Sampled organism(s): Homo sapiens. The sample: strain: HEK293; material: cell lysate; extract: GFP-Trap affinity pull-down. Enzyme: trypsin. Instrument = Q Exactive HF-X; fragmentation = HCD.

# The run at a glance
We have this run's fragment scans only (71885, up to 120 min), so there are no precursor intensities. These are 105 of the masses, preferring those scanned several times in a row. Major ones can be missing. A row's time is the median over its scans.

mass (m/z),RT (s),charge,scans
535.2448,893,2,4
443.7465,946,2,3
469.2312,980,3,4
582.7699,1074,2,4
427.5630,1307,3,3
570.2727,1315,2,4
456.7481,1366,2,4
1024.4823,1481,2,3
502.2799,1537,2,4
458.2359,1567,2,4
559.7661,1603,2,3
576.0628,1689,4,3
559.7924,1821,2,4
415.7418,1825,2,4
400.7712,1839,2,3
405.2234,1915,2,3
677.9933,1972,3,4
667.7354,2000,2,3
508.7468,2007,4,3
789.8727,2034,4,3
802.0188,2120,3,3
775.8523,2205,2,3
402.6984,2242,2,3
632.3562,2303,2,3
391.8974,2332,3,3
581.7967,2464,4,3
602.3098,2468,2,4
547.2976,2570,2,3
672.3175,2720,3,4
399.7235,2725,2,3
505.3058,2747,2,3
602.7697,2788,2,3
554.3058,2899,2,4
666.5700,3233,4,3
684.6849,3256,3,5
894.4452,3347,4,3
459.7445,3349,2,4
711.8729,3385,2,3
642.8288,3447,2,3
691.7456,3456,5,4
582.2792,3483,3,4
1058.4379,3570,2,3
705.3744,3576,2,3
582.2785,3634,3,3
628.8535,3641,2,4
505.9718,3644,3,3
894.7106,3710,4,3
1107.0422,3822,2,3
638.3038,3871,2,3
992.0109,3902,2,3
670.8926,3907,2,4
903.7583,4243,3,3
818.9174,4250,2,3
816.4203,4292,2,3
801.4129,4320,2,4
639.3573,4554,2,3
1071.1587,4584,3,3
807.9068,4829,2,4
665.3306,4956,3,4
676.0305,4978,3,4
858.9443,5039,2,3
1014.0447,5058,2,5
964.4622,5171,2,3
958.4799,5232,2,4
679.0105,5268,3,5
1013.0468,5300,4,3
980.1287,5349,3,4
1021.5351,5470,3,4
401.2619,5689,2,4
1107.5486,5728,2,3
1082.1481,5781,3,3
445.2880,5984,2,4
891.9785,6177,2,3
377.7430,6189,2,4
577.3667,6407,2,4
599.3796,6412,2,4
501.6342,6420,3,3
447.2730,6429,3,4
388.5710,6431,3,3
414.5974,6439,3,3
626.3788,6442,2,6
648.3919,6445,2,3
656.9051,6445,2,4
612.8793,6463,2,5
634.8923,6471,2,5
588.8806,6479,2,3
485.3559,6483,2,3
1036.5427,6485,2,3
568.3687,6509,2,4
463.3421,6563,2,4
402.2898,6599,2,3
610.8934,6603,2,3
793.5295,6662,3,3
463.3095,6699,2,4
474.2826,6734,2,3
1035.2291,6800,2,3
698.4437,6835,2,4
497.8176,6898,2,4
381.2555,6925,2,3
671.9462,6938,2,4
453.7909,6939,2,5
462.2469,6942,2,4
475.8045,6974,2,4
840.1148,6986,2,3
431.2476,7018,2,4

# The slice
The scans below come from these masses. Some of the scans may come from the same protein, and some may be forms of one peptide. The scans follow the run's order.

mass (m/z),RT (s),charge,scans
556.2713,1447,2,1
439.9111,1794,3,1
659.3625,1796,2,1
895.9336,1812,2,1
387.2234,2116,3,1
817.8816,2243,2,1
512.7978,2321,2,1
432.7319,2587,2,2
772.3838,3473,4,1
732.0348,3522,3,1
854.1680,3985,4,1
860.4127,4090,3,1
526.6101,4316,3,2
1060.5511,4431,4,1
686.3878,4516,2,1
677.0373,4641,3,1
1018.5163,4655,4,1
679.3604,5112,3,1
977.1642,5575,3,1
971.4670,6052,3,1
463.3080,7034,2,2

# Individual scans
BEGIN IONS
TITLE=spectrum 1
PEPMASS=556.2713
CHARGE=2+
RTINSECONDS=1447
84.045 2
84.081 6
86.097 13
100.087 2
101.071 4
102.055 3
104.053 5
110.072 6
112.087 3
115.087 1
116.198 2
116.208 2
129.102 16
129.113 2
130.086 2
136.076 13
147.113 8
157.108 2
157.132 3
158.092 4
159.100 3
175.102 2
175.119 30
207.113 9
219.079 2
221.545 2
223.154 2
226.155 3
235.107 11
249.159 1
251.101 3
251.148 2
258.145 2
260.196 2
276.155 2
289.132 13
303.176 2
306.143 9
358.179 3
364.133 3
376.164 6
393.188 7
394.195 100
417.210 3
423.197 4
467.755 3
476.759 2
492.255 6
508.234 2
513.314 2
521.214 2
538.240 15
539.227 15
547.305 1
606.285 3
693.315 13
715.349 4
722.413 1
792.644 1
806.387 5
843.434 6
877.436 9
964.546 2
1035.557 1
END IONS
Peptide call: YAAISSSEQR 0.99
Matched peaks: 175.119 y1 +R, 303.176 y2 +Q, 606.285 y5 +SSE, 693.315 y6 +S, 877.436 y8 +AI, 235.107 b2 +YA, 306.143 b3 +A, 157.108 y1-H2O, 158.092 y1-NH3, 207.113 a2, 84.045 Imm-E-H2O, 86.097 Imm-L/I, 101.071 Imm-Q, 102.055 Imm-E, 112.087 Imm-R-NH3, 129.113 Imm-R, 136.076 Imm-Y

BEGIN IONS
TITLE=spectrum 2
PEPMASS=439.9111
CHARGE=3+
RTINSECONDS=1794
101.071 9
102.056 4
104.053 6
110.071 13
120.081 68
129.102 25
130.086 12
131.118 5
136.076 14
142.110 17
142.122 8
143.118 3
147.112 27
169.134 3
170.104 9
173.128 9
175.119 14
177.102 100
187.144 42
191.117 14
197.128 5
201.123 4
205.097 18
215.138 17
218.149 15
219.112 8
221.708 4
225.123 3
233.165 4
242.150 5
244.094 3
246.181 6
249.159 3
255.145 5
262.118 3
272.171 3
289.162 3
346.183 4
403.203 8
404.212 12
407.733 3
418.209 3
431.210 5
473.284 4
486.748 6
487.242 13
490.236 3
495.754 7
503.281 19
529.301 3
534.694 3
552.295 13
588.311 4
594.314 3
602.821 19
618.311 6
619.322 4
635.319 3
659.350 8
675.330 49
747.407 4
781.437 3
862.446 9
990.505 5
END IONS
Peptide call: ITLQDKQNMVK 0.99
Matched peaks: 147.112 y1 +K, 246.181 y2 +V, 619.322 y5 +QNM, 862.446 y7 +DK, 990.505 y8 +Q, 495.754 y8^2, 552.295 y9^2 +L, 602.821 y10^2 +T, 215.138 b2 +IT, 129.102 y1-H2O, 130.086 y1-NH3, 486.748 y8-H2O^2, 487.242 y8-NH3^2, 197.128 b2-H2O, 187.144 a2, 101.071 Imm-Q, 104.053 Imm-M

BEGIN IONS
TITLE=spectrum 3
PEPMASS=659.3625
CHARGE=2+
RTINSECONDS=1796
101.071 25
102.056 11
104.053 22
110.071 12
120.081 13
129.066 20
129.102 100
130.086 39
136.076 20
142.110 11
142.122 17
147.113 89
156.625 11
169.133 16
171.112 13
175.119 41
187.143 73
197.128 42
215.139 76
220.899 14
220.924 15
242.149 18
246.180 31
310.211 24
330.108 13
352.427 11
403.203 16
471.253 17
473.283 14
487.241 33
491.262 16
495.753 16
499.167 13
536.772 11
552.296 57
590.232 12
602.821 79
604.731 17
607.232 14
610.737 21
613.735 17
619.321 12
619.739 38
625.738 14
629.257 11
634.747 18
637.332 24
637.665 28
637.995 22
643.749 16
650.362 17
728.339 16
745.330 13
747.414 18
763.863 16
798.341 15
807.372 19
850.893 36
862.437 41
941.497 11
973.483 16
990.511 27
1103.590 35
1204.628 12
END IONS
Same neutral mass as scan 2, in a different charge state and at about the same time. Recurring here: scan 2's y1, y2, y5, y7, y8, y8^2, y9^2 and y10^2.
Peptide call: ITLQDKQNMVK 0.99
Matched peaks: 147.113 y1 +K, 246.180 y2 +V, 491.262 y4 +NM, 619.321 y5 +Q, 747.414 y6 +K, 862.437 y7 +D, 990.511 y8 +Q, 495.753 y8^2, 1103.590 y9 +L, 552.296 y9^2, 1204.628 y10 +T, 602.821 y10^2, 215.139 b2 +IT, 941.497 b8, 471.253 b8^2, 536.772 b9^2 +M, 129.102 y1-H2O, 130.086 y1-NH3, 973.483 y8-NH3, 487.241 y8-NH3^2, 197.128 b2-H2O, 310.211 b3-H2O, 187.143 a2, 650.362 precursor-H2O^2, 242.149 int(LQ), 101.071 Imm-Q, 104.053 Imm-M

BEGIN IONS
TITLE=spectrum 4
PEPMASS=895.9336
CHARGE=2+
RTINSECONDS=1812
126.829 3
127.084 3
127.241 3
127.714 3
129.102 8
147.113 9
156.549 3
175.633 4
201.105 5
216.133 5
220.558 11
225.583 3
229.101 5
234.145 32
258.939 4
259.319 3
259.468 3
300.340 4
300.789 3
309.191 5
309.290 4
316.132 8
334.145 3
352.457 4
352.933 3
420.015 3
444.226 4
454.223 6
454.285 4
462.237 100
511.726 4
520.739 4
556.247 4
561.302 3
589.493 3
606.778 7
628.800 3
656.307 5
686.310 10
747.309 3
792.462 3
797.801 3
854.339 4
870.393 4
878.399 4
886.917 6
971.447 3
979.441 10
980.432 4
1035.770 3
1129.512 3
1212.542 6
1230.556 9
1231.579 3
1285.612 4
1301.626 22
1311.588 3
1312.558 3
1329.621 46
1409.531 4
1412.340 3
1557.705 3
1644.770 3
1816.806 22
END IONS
Peptide call: RAAEEEPSTSATVPMSK 0.99
Matched peaks: 147.113 y1 +K, 234.145 y2 +S, 462.237 y4 +PM, 561.302 y5 +V, 686.310 b6, 870.393 b8 +PS, 971.447 b9 +T, 1129.512 b11 +SA, 1230.556 b12 +T, 1329.621 b13 +V, 1557.705 b15 +PM, 129.102 y1-H2O, 216.133 y2-H2O, 444.226 y4-H2O, 520.739 b10-H2O^2, 556.247 b11-H2O^2, 1212.542 b12-H2O, 606.778 b12-H2O^2, 656.307 b13-H2O^2, 1301.626 a13, 886.917 precursor-H2O^2, 201.105 int(PM-CO), 229.101 int(PM), 316.132 int(PMS)

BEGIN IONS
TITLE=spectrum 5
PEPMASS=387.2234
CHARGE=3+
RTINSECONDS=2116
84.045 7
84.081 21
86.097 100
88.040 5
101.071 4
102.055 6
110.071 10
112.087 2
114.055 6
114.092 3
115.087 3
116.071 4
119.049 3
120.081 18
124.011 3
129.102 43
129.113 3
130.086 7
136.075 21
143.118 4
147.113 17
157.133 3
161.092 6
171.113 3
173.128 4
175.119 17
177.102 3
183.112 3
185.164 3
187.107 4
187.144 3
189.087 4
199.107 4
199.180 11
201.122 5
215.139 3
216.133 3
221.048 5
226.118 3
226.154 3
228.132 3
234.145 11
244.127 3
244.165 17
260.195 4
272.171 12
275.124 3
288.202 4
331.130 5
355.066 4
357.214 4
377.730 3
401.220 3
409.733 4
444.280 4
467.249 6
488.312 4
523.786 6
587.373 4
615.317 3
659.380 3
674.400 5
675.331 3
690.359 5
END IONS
Peptide call: LLDKDELVSK 0.99
Matched peaks: 147.113 y1 +K, 234.145 y2 +S, 690.359 y6, 409.733 y7^2 +K, 467.249 y8^2 +D, 523.786 y9^2 +L, 129.102 y1-H2O, 130.086 y1-NH3, 216.133 y2-H2O, 215.139 y4-NH3^2, 401.220 y7-NH3^2, 199.180 a2, 357.214 int(LDK), 84.045 Imm-E-H2O, 84.081 Imm-K-NH3, 86.097 Imm-L/I, 88.040 Imm-D, 102.055 Imm-E

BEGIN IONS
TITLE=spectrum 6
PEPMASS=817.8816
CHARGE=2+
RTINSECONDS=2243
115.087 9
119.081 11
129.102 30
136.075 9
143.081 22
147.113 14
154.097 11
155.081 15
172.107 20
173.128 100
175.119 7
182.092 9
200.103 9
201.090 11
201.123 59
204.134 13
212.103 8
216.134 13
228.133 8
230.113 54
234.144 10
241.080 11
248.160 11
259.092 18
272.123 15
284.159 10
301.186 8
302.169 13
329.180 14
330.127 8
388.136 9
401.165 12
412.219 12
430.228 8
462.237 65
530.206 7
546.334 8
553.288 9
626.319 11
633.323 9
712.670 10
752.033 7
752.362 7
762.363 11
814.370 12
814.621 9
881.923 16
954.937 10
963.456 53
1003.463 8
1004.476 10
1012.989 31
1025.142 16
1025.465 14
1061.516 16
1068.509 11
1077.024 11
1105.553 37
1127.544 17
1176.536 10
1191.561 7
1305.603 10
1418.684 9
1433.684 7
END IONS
Against scan 4, this peptide measures about 156.10 Da lighter. Recurring here: that scan's y1, y2 and y4. Shifted by that mass: that scan's b6 to 530.206 (b5 here).
Peptide call: AAEEEPSTSATVPMSK 0.90
Matched peaks: 147.113 y1 +K, 234.144 y2 +S, 462.237 y4 +PM, 1105.553 y11, 143.081 b2 +AA, 272.123 b3 +E, 401.165 b4 +E, 530.206 b5 +E, 129.102 y1-H2O, 216.134 y2-H2O, 115.087 a2, 330.127 int(AEE), 388.136 int(EEE)
Likely interfering peptide: SLTQVYESKLEDGNKEQEQTK/3 at m/z 818.74, with 201.123 b2, 248.160 y2, 302.169 b3, 430.228 b4, 633.323 y5, 762.363 y6, 1061.516 y9

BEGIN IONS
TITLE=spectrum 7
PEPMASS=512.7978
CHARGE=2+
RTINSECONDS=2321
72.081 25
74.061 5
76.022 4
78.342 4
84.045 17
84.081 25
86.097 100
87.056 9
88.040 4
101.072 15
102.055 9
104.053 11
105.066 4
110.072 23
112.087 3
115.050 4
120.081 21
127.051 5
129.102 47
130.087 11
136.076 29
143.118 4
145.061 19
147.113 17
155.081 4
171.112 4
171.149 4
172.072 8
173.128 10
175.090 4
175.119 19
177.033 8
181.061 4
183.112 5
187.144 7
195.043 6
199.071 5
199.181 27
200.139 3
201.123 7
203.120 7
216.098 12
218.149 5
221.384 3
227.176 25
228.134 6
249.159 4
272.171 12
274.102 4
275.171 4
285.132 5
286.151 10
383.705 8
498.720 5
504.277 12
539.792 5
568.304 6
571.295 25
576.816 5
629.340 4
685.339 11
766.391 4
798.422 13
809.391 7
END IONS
Peptide call: LLLNPGNQR 0.95
Matched peaks: 175.119 y1 +R, 571.295 y5, 286.151 y5^2, 685.339 y6 +N, 798.422 y7 +L, 227.176 b2 +LL, 199.181 a2, 84.045 Imm-Q-NH3, 86.097 Imm-L/I, 87.056 Imm-N, 101.072 Imm-Q, 112.087 Imm-R-NH3

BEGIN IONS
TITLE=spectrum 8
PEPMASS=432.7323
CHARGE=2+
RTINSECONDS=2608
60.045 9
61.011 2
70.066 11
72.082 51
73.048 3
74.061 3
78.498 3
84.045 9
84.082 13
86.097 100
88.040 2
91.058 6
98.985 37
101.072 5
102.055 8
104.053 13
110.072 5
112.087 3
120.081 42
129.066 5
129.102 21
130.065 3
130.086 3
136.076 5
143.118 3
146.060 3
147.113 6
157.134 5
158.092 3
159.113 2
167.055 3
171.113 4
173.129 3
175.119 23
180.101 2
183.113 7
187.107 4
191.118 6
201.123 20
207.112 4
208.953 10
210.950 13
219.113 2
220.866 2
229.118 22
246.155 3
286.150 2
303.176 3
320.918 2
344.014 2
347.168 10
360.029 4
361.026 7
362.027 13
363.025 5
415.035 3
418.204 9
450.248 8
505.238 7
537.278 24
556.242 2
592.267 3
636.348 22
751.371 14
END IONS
Peptide call: LDVSFQR 0.99
Matched peaks: 175.119 y1 +R, 303.176 y2 +Q, 450.248 y3 +F, 537.278 y4 +S, 636.348 y5 +V, 751.371 y6 +D, 229.118 b2 +LD, 158.092 y1-NH3, 286.150 y2-NH3, 201.123 a2, 159.113 int(VS-CO), 187.107 int(VS), 60.045 Imm-S, 72.082 Imm-V, 84.045 Imm-Q-NH3, 86.097 Imm-L/I, 88.040 Imm-D, 101.072 Imm-Q, 112.087 Imm-R-NH3, 120.081 Imm-F

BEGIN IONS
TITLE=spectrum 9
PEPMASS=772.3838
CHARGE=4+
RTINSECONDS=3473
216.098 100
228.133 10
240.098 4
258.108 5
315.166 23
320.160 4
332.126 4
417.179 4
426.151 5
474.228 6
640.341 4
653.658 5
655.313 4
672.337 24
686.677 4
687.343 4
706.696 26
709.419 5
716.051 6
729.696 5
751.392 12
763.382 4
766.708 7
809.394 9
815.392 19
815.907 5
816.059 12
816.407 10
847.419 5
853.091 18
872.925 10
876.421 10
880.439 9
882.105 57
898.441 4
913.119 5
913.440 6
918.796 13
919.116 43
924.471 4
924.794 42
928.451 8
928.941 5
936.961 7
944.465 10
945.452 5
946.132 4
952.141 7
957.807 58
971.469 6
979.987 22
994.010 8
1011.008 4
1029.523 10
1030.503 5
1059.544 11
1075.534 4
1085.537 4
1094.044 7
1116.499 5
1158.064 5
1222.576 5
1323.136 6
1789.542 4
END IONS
Peptide call: SQVQSLEQEVAQEEGTSQALREEAQRR 0.99
Matched peaks: 751.392 y13^2, 815.907 y14^2 +E, 880.439 y15^2 +E, 944.465 y16^2 +Q, 979.987 y17^2 +A, 653.658 y17^3, 1029.523 y18^2 +V, 686.677 y18^3, 1094.044 y19^2 +E, 729.696 y19^3, 1158.064 y20^2 +Q, 1222.576 y21^2 +E, 815.392 y21^3, 853.091 y22^3 +L, 882.105 y23^3 +S, 924.794 y24^3 +Q, 957.807 y25^3 +V, 216.098 b2 +SQ, 315.166 b3 +V, 971.469 b26^3, 1085.537 y19-NH3^2, 228.133 int(QV), 240.098 int(EQ-H2O), 258.108 int(EQ), 816.407 y14^2 M+1

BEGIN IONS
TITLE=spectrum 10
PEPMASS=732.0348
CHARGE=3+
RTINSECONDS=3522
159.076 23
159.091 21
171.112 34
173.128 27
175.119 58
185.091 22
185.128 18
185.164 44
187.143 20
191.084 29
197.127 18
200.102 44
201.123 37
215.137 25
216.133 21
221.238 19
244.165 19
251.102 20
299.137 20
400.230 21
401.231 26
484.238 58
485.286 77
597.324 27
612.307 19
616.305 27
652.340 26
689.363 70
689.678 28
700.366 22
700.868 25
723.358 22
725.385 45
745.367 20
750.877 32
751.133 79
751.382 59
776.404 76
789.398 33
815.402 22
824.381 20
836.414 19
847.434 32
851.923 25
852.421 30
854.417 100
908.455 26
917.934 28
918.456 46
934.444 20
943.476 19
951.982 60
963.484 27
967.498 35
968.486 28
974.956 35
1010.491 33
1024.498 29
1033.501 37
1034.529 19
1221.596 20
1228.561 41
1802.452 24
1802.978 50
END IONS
Peptide call: GAYSLSIRDWDEIRGDNVK 0.98
Matched peaks: 401.231 y7^2, 616.305 y10^2 +WDE, 851.923 y14^2, 951.982 y16^2 +SL, 963.484 b9, 917.934 b16^2, 974.956 b17^2 +N, 1024.498 b18^2 +V, 943.476 y16-NH3^2, 159.091 Imm-W, 852.421 y14^2 M+1

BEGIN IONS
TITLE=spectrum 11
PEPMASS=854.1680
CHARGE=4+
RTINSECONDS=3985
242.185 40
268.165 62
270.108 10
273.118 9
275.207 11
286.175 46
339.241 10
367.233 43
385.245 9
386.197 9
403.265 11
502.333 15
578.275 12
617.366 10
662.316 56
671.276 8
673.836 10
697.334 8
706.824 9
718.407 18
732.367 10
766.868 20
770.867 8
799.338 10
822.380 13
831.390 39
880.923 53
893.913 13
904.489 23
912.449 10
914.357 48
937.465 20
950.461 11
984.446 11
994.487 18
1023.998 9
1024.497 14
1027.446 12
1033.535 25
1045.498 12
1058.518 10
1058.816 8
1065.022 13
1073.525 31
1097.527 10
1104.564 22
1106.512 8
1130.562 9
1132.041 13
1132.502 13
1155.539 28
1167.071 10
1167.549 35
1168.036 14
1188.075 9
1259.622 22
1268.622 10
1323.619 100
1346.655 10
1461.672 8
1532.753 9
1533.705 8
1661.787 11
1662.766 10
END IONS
Peptide call: LKPGDWSQQDIGTNLVEADNQAEWTDVQKK 0.99
Matched peaks: 275.207 y2 +KK, 403.265 y3 +Q, 502.333 y4 +V, 617.366 y5 +D, 718.407 y6 +T, 904.489 y7 +W, 1033.535 y8 +E, 1104.564 y9 +A, 1346.655 y11 +NQ, 673.836 y11^2, 766.868 y13^2 +AD, 831.390 y14^2 +E, 880.923 y15^2 +V, 937.465 y16^2 +L, 994.487 y17^2 +N, 1073.525 y19^2 +GT, 242.185 b2 +LK, 339.241 b3 +P, 912.449 b8, 1155.539 b10 +QD, 578.275 b10^2, 1268.622 b11 +I, 770.867 b14^2 +GTN, 822.380 y14-H2O^2, 270.108 int(PGD), 273.118 int(GTN), 671.276 int(PGDWSQ)
Likely interfering peptide: ALTVPELTQQM[+15.9949]FDAK/2 at m/z 854.44, with 286.175 b3, 385.245 b4, 984.446 y8, 1097.527 y9, 1323.619 y11

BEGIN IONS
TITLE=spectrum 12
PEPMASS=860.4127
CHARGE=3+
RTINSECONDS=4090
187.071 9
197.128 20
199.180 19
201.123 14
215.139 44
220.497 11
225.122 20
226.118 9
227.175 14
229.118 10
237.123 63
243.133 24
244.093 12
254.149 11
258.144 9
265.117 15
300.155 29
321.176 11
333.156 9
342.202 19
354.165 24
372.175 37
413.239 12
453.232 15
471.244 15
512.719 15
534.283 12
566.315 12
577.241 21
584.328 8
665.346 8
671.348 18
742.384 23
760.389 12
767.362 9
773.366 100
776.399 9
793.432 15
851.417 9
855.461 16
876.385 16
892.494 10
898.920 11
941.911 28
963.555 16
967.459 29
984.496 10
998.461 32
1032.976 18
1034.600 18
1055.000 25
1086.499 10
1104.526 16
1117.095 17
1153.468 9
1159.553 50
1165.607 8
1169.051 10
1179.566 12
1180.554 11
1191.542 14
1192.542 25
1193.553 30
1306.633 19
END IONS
Peptide call: ELEVLLM[+15.9949]CNKS[-18.0106]YCAEIAHNVSSK 0.70 / ELEVLLM[+15.9949]CNKSYCAE[-18.0106]IAHNVSSK 0.10
Matched peaks (top candidate): 321.176 y3 +SSK, 534.283 y5 +NV, 671.348 y6 +H, 742.384 y7 +A, 855.461 y8 +I, 984.496 y9 +E, 941.911 y17^2, 998.461 y18^2 +L, 1055.000 y19^2 +L, 1104.526 y20^2 +V, 1169.051 y21^2 +E, 243.133 b2 +EL, 372.175 b3 +E, 471.244 b4 +V, 584.328 b5 +L, 225.122 b2-H2O, 354.165 b3-H2O, 453.232 b4-H2O, 566.315 b5-H2O, 215.139 a2, 342.202 int(LEV)

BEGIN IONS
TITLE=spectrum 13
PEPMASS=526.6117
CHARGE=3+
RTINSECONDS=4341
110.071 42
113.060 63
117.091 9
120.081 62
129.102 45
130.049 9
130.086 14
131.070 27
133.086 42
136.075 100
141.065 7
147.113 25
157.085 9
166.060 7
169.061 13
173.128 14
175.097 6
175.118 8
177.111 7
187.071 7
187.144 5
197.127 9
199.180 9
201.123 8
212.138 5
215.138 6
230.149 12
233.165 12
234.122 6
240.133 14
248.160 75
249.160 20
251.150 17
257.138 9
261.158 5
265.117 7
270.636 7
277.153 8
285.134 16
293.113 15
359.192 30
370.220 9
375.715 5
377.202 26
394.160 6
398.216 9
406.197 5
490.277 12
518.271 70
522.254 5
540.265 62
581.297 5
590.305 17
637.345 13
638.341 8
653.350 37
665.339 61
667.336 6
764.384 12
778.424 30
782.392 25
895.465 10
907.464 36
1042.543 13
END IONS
Peptide call: EGVIHFLELYETK 0.99
Matched peaks: 147.113 y1 +K, 248.160 y2 +T, 377.202 y3 +E, 540.265 y4 +Y, 270.636 y4^2, 653.350 y5 +L, 782.392 y6 +E, 1042.543 y8 +FL, 590.305 y9^2 +H, 187.071 b2 +EG, 129.102 y1-H2O, 130.086 y1-NH3, 230.149 y2-H2O, 359.192 y3-H2O, 522.254 y4-H2O, 764.384 y6-H2O, 581.297 y9-H2O^2, 169.061 b2-H2O, 518.271 b5-H2O, 665.339 b6-H2O, 778.424 b7-H2O, 907.464 b8-H2O, 233.165 int(FL-CO), 249.160 int(LY-CO), 251.150 int(IH), 257.138 int(HF-CO), 261.158 int(FL), 265.117 int(YE-CO), 277.153 int(LY), 285.134 int(HF), 293.113 int(YE), 394.160 int(YET), 398.216 int(IHF), 406.197 int(ELY), 110.071 Imm-H, 120.081 Imm-F, 136.075 Imm-Y

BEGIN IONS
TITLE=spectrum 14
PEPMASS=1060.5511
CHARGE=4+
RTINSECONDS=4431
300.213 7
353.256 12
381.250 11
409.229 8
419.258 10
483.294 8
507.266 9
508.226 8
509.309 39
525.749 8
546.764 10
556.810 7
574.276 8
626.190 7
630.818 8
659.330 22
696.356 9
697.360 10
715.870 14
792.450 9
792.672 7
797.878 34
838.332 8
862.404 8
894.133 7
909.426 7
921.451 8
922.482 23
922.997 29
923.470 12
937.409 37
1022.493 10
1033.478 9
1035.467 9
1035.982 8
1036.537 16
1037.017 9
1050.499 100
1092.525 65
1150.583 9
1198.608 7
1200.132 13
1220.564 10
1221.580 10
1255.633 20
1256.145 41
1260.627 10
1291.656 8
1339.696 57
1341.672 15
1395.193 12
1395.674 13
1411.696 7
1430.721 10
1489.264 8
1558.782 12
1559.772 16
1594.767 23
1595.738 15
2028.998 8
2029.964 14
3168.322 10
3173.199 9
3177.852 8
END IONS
Peptide call: NGPHSNSSGVLPLGLQPAPGLSKPLPSQVWQPSPDTWHPR as its M+3 isotope 0.85
Matched peaks: 409.229 y3 +HPR, 696.356 y5 +TW, 1092.525 y9, 546.764 y9^2, 1220.564 y10 +Q, 909.426 y15^2, 1255.633 y22^2, 1339.696 y24^2 +PA, 838.332 b9, 937.409 b10 +V, 1050.499 b11 +L, 525.749 b11^2, 574.276 b12^2 +P, 1260.627 b13 +L, 630.818 b13^2, 659.330 b14^2 +G, 1430.721 b15 +L, 715.870 b15^2, 1558.782 b16 +Q, 1198.608 y21-NH3^2, 1395.193 y25-NH3^2, 1033.478 b11-NH3, 1022.493 a11, 381.250 int(LPLG), 483.294 int(PGLSK), 509.309 int(PLGLQ), 697.360 y5 M+1, 1256.145 y22^2 M+1

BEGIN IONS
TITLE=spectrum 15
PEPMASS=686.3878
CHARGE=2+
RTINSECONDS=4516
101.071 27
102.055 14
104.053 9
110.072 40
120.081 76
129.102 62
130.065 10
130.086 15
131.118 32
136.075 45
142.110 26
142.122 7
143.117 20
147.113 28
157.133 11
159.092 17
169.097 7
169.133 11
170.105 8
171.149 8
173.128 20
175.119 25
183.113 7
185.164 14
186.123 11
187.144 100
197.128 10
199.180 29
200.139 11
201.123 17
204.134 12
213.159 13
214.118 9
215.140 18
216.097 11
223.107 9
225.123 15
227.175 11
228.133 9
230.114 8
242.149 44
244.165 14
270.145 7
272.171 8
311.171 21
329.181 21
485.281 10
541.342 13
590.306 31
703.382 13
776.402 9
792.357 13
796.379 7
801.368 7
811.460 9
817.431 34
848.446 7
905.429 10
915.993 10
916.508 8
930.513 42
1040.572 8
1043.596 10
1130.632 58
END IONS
Peptide call: LQSILNIGNFPR 0.99
Matched peaks: 175.119 y1 +R, 272.171 y2 +P, 590.306 y5 +GNF, 703.382 y6 +I, 817.431 y7 +N, 930.513 y8 +L, 1043.596 y9 +I, 1130.632 y10 +S, 242.149 b2 +LQ, 329.181 b3 +S, 225.123 b2-NH3, 311.171 b3-H2O, 101.071 Imm-Q, 120.081 Imm-F

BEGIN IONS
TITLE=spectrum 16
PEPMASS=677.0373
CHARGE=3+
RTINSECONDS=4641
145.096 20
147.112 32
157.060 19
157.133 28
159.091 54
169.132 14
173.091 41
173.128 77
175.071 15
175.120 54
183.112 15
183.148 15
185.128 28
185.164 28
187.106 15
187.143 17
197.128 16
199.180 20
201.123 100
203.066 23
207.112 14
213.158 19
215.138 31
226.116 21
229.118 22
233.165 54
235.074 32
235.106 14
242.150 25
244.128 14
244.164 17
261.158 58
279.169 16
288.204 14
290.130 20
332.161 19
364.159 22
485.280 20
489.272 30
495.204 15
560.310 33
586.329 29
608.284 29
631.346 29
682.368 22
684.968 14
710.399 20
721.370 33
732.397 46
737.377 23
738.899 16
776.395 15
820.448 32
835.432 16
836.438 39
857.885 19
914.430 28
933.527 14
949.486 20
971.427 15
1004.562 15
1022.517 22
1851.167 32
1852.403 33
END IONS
Peptide call: FLVHNVKELEVLLMCNK 0.99
Matched peaks: 147.112 y1 +K, 364.159 y3 +CN, 495.204 y4 +M, 608.284 y5 +L, 721.370 y6 +L, 820.448 y7 +V, 949.486 y8 +E, 835.432 y14^2, 261.158 b2 +FL, 710.399 b6, 244.128 y2-NH3, 233.165 a2

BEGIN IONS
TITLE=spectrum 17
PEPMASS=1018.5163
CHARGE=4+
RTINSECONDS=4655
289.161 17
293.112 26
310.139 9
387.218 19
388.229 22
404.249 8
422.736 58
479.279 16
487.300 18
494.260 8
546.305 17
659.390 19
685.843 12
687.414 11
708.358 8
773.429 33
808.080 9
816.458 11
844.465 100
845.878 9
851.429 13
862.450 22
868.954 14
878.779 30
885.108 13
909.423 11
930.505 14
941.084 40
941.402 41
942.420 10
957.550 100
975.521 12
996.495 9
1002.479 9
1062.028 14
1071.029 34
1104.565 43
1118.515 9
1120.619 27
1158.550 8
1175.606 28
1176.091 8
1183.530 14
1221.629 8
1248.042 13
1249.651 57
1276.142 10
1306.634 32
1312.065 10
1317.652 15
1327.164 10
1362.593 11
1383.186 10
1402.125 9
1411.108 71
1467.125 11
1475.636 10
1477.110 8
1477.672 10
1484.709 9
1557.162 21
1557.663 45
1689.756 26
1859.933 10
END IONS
Peptide call: RVETSEHFRIDGPVISESTPIAETIMASSNESLVVNR 0.90
Matched peaks: 289.161 y2 +NR, 388.229 y3 +V, 487.300 y4 +V, 687.414 y6 +SL, 816.458 y7 +E, 930.505 y8 +N, 1104.565 y10 +SS, 1175.606 y11 +A, 1306.634 y12 +M, 685.843 b11^2, 868.954 b15^2, 1071.029 b19^2, 1176.091 b21^2 +PI, 808.080 b22^3 +A, 1276.142 b23^2 +E, 1383.186 b25^2 +TI, 1062.028 b19-H2O^2, 1317.652 b24-H2O^2

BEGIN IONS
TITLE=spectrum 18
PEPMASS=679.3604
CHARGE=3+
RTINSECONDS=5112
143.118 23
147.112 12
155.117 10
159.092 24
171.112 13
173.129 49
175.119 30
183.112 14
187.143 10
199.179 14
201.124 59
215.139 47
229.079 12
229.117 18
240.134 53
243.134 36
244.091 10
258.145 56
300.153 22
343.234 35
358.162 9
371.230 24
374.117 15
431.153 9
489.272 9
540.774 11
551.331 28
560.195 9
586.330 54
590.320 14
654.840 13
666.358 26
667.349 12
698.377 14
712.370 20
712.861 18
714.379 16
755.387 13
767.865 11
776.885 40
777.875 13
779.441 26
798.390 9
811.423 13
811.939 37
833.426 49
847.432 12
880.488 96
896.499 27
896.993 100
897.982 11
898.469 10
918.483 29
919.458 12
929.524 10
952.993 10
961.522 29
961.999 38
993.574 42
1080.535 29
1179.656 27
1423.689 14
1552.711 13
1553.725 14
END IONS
Peptide call: LSGLIEDEWITIDKFTR 0.99
Matched peaks: 175.119 y1 +R, 551.331 y4 +KFT, 666.358 y5 +D, 779.441 y6 +I, 880.488 y7 +T, 993.574 y8 +I, 1179.656 y9 +W, 712.370 y11^2 +DE, 776.885 y12^2 +E, 833.426 y13^2 +I, 918.483 y15^2 +GL, 961.999 y16^2 +S, 201.124 b2 +LS, 258.145 b3 +G, 371.230 b4 +L, 952.993 y16-H2O^2, 183.112 b2-H2O, 240.134 b3-H2O, 173.129 a2, 343.234 a4, 143.118 int(GL-CO), 171.112 int(GL), 187.143 int(IT-CO), 215.139 int(IT), 229.117 int(ID), 243.134 int(IE), 358.162 int(IED), 431.153 int(DEW), 159.092 Imm-W

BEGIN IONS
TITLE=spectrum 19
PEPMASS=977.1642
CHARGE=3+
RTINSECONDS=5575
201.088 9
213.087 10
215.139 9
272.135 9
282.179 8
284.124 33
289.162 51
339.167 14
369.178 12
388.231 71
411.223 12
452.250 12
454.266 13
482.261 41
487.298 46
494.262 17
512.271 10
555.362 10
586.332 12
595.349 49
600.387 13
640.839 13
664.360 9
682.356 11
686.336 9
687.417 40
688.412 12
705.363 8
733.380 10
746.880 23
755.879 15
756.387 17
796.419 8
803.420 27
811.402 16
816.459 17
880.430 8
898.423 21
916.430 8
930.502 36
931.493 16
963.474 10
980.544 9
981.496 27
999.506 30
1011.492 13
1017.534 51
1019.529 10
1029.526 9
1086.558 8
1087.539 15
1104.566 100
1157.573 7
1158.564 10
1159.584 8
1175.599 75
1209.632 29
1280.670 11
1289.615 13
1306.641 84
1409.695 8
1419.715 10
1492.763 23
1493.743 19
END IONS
Against scan 17, this peptide measures about 1141.57 Da lighter. Recurring here: scan 17's y3, y4, y6, y7, y8, y10, y11 and y12.
Peptide call: IDGPVISESTPIAETIMASSNESLVVNR 0.99
Matched peaks: 289.162 y2 +NR, 388.231 y3 +V, 487.298 y4 +V, 600.387 y5 +L, 687.417 y6 +S, 816.459 y7 +E, 930.502 y8 +N, 1017.534 y9 +S, 1104.566 y10 +S, 1175.599 y11 +A, 1306.641 y12 +M, 1419.715 y13 +I, 482.261 b5, 595.349 b6 +I, 999.506 b10, 1209.632 b12 +PI, 1280.670 b13 +A, 272.135 y2-NH3, 1086.558 y10-H2O, 1087.539 y10-NH3, 1158.564 y11-NH3, 1289.615 y12-NH3, 664.360 b7-H2O, 880.430 b9-H2O, 981.496 b10-H2O, 1492.763 b15-H2O, 454.266 a5, 201.088 int(AE), 215.139 int(TI), 282.179 int(PIA), 369.178 int(DGPV), 411.223 int(PIAE), 512.271 int(PIAET)

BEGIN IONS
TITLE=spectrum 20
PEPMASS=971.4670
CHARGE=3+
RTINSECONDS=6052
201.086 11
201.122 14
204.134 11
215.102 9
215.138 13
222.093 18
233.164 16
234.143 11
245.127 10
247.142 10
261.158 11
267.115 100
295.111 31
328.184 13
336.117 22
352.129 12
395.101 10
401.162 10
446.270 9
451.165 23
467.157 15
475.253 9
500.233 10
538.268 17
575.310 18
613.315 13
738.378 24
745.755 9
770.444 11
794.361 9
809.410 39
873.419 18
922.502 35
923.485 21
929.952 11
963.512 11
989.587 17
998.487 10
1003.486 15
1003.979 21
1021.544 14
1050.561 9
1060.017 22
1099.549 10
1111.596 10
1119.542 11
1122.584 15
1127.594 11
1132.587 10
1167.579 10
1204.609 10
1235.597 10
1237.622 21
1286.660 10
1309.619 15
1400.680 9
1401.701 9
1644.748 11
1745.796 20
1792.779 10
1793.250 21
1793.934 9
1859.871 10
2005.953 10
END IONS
Peptide call: MYGDLDVLFLTDEYDTVLAYENKGK 0.99
Matched peaks: 204.134 y2 +GK, 446.270 y4 +NK, 575.310 y5 +E, 738.378 y6 +Y, 809.410 y7 +A, 922.502 y8 +L, 1021.544 y9 +V, 1237.622 y11 +DT, 1400.680 y12 +Y, 1644.748 y14 +DE, 1745.796 y15 +T, 873.419 y15^2, 929.952 y16^2 +L, 2005.953 y17 +F, 1003.486 y17^2, 1060.017 y18^2 +L, 1309.619 y23^2, 295.111 b2 +MY, 352.129 b3 +G, 467.157 b4 +D, 1167.579 b10, 267.115 a2, 201.122 int(TV), 215.102 int(DV), 215.138 int(LT), 233.164 int(LF-CO), 261.158 int(LF), 328.184 int(LDV), 336.117 int(YGD), 401.162 int(GDLD), 475.253 int(DVLF)

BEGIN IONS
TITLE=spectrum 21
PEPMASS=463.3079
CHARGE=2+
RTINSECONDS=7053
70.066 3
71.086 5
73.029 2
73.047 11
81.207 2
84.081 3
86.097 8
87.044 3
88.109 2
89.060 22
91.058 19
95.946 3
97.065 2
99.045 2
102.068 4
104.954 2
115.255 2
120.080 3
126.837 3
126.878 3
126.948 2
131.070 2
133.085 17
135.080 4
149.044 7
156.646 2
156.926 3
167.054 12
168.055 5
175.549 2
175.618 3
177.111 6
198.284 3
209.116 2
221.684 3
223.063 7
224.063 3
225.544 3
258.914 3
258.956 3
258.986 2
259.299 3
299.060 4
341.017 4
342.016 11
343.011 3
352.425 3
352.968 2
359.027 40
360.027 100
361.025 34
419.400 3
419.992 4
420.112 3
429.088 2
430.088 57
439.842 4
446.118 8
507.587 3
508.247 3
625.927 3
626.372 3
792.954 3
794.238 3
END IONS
Peptide call: no confident match

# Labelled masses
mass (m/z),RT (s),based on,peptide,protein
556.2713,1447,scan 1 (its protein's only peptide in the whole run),YAAISSSEQR,ELL (rests on one peptide)
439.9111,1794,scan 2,ITLQDKQNMVK,SNX9
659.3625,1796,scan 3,ITLQDKQNMVK,SNX9
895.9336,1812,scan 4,RAAEEEPSTSATVPMSK,PPIL2
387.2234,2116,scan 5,LLDKDELVSK,TARBP1
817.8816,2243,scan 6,AAEEEPSTSATVPMSK,PPIL2
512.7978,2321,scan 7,LLLNPGNQR,YES1
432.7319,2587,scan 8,LDVSFQR,GDPD1
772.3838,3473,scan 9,SQVQSLEQEVAQEEGTSQALREEAQRR,CEP85
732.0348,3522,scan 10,GAYSLSIRDWDEIRGDNVK,YES1
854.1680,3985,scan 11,LKPGDWSQQDIGTNLVEADNQAEWTDVQKK,TARBP1
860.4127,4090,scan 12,ELEVLLM[+15.9949]CNKS[-18.0106]YCAEIAHNVSSK (uncertain),"RPL32, if the peptide is right"
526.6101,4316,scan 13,EGVIHFLELYETK,TARBP1
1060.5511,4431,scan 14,NGPHSNSSGVLPLGLQPAPGLSKPLPSQVWQPSPDTWHPR as its M+3 isotope,CEP85
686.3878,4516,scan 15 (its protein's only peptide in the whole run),LQSILNIGNFPR,GARRE1 (rests on one peptide)
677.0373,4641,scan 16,FLVHNVKELEVLLMCNK,RPL32
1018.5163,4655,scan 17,RVETSEHFRIDGPVISESTPIAETIMASSNESLVVNR,TMPO
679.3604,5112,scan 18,LSGLIEDEWITIDKFTR,TARBP1
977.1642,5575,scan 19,IDGPVISESTPIAETIMASSNESLVVNR,TMPO
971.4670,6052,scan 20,MYGDLDVLFLTDEYDTVLAYENKGK,UBR7
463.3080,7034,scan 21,not assigned,-

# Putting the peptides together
- Scans 4 and 6: 2 peptides of RING-type E3 ubiquitin-protein ligase PPIL2 (PPIL2, Q13356). These scans cover residues 491-507 of its 520 residues.
- Scans 5, 11, 13 and 18: 4 peptides of tRNA (guanosine(18)-2'-O)-methyltransferase TARBP1 (TARBP1, Q13395). These scans cover residues 394-406, 1145-1154, 1366-1382 and 1404-1433 of its 1621 residues.
- Scans 7 and 10: 2 peptides of Tyrosine-protein kinase Yes (YES1, P07947). These scans cover residues 171-179 and 192-210 of its 543 residues.
- Scans 9 and 14: 2 peptides of Centrosomal protein of 85 kDa (CEP85, Q6P2H3). These scans cover residues 238-277 and 595-621 of its 762 residues.
- Scans 17 and 19: 2 peptides of Lamina-associated polypeptide 2, isoforms beta/gamma (TMPO, P42167). These scans cover residues 261-297 of its 454 residues.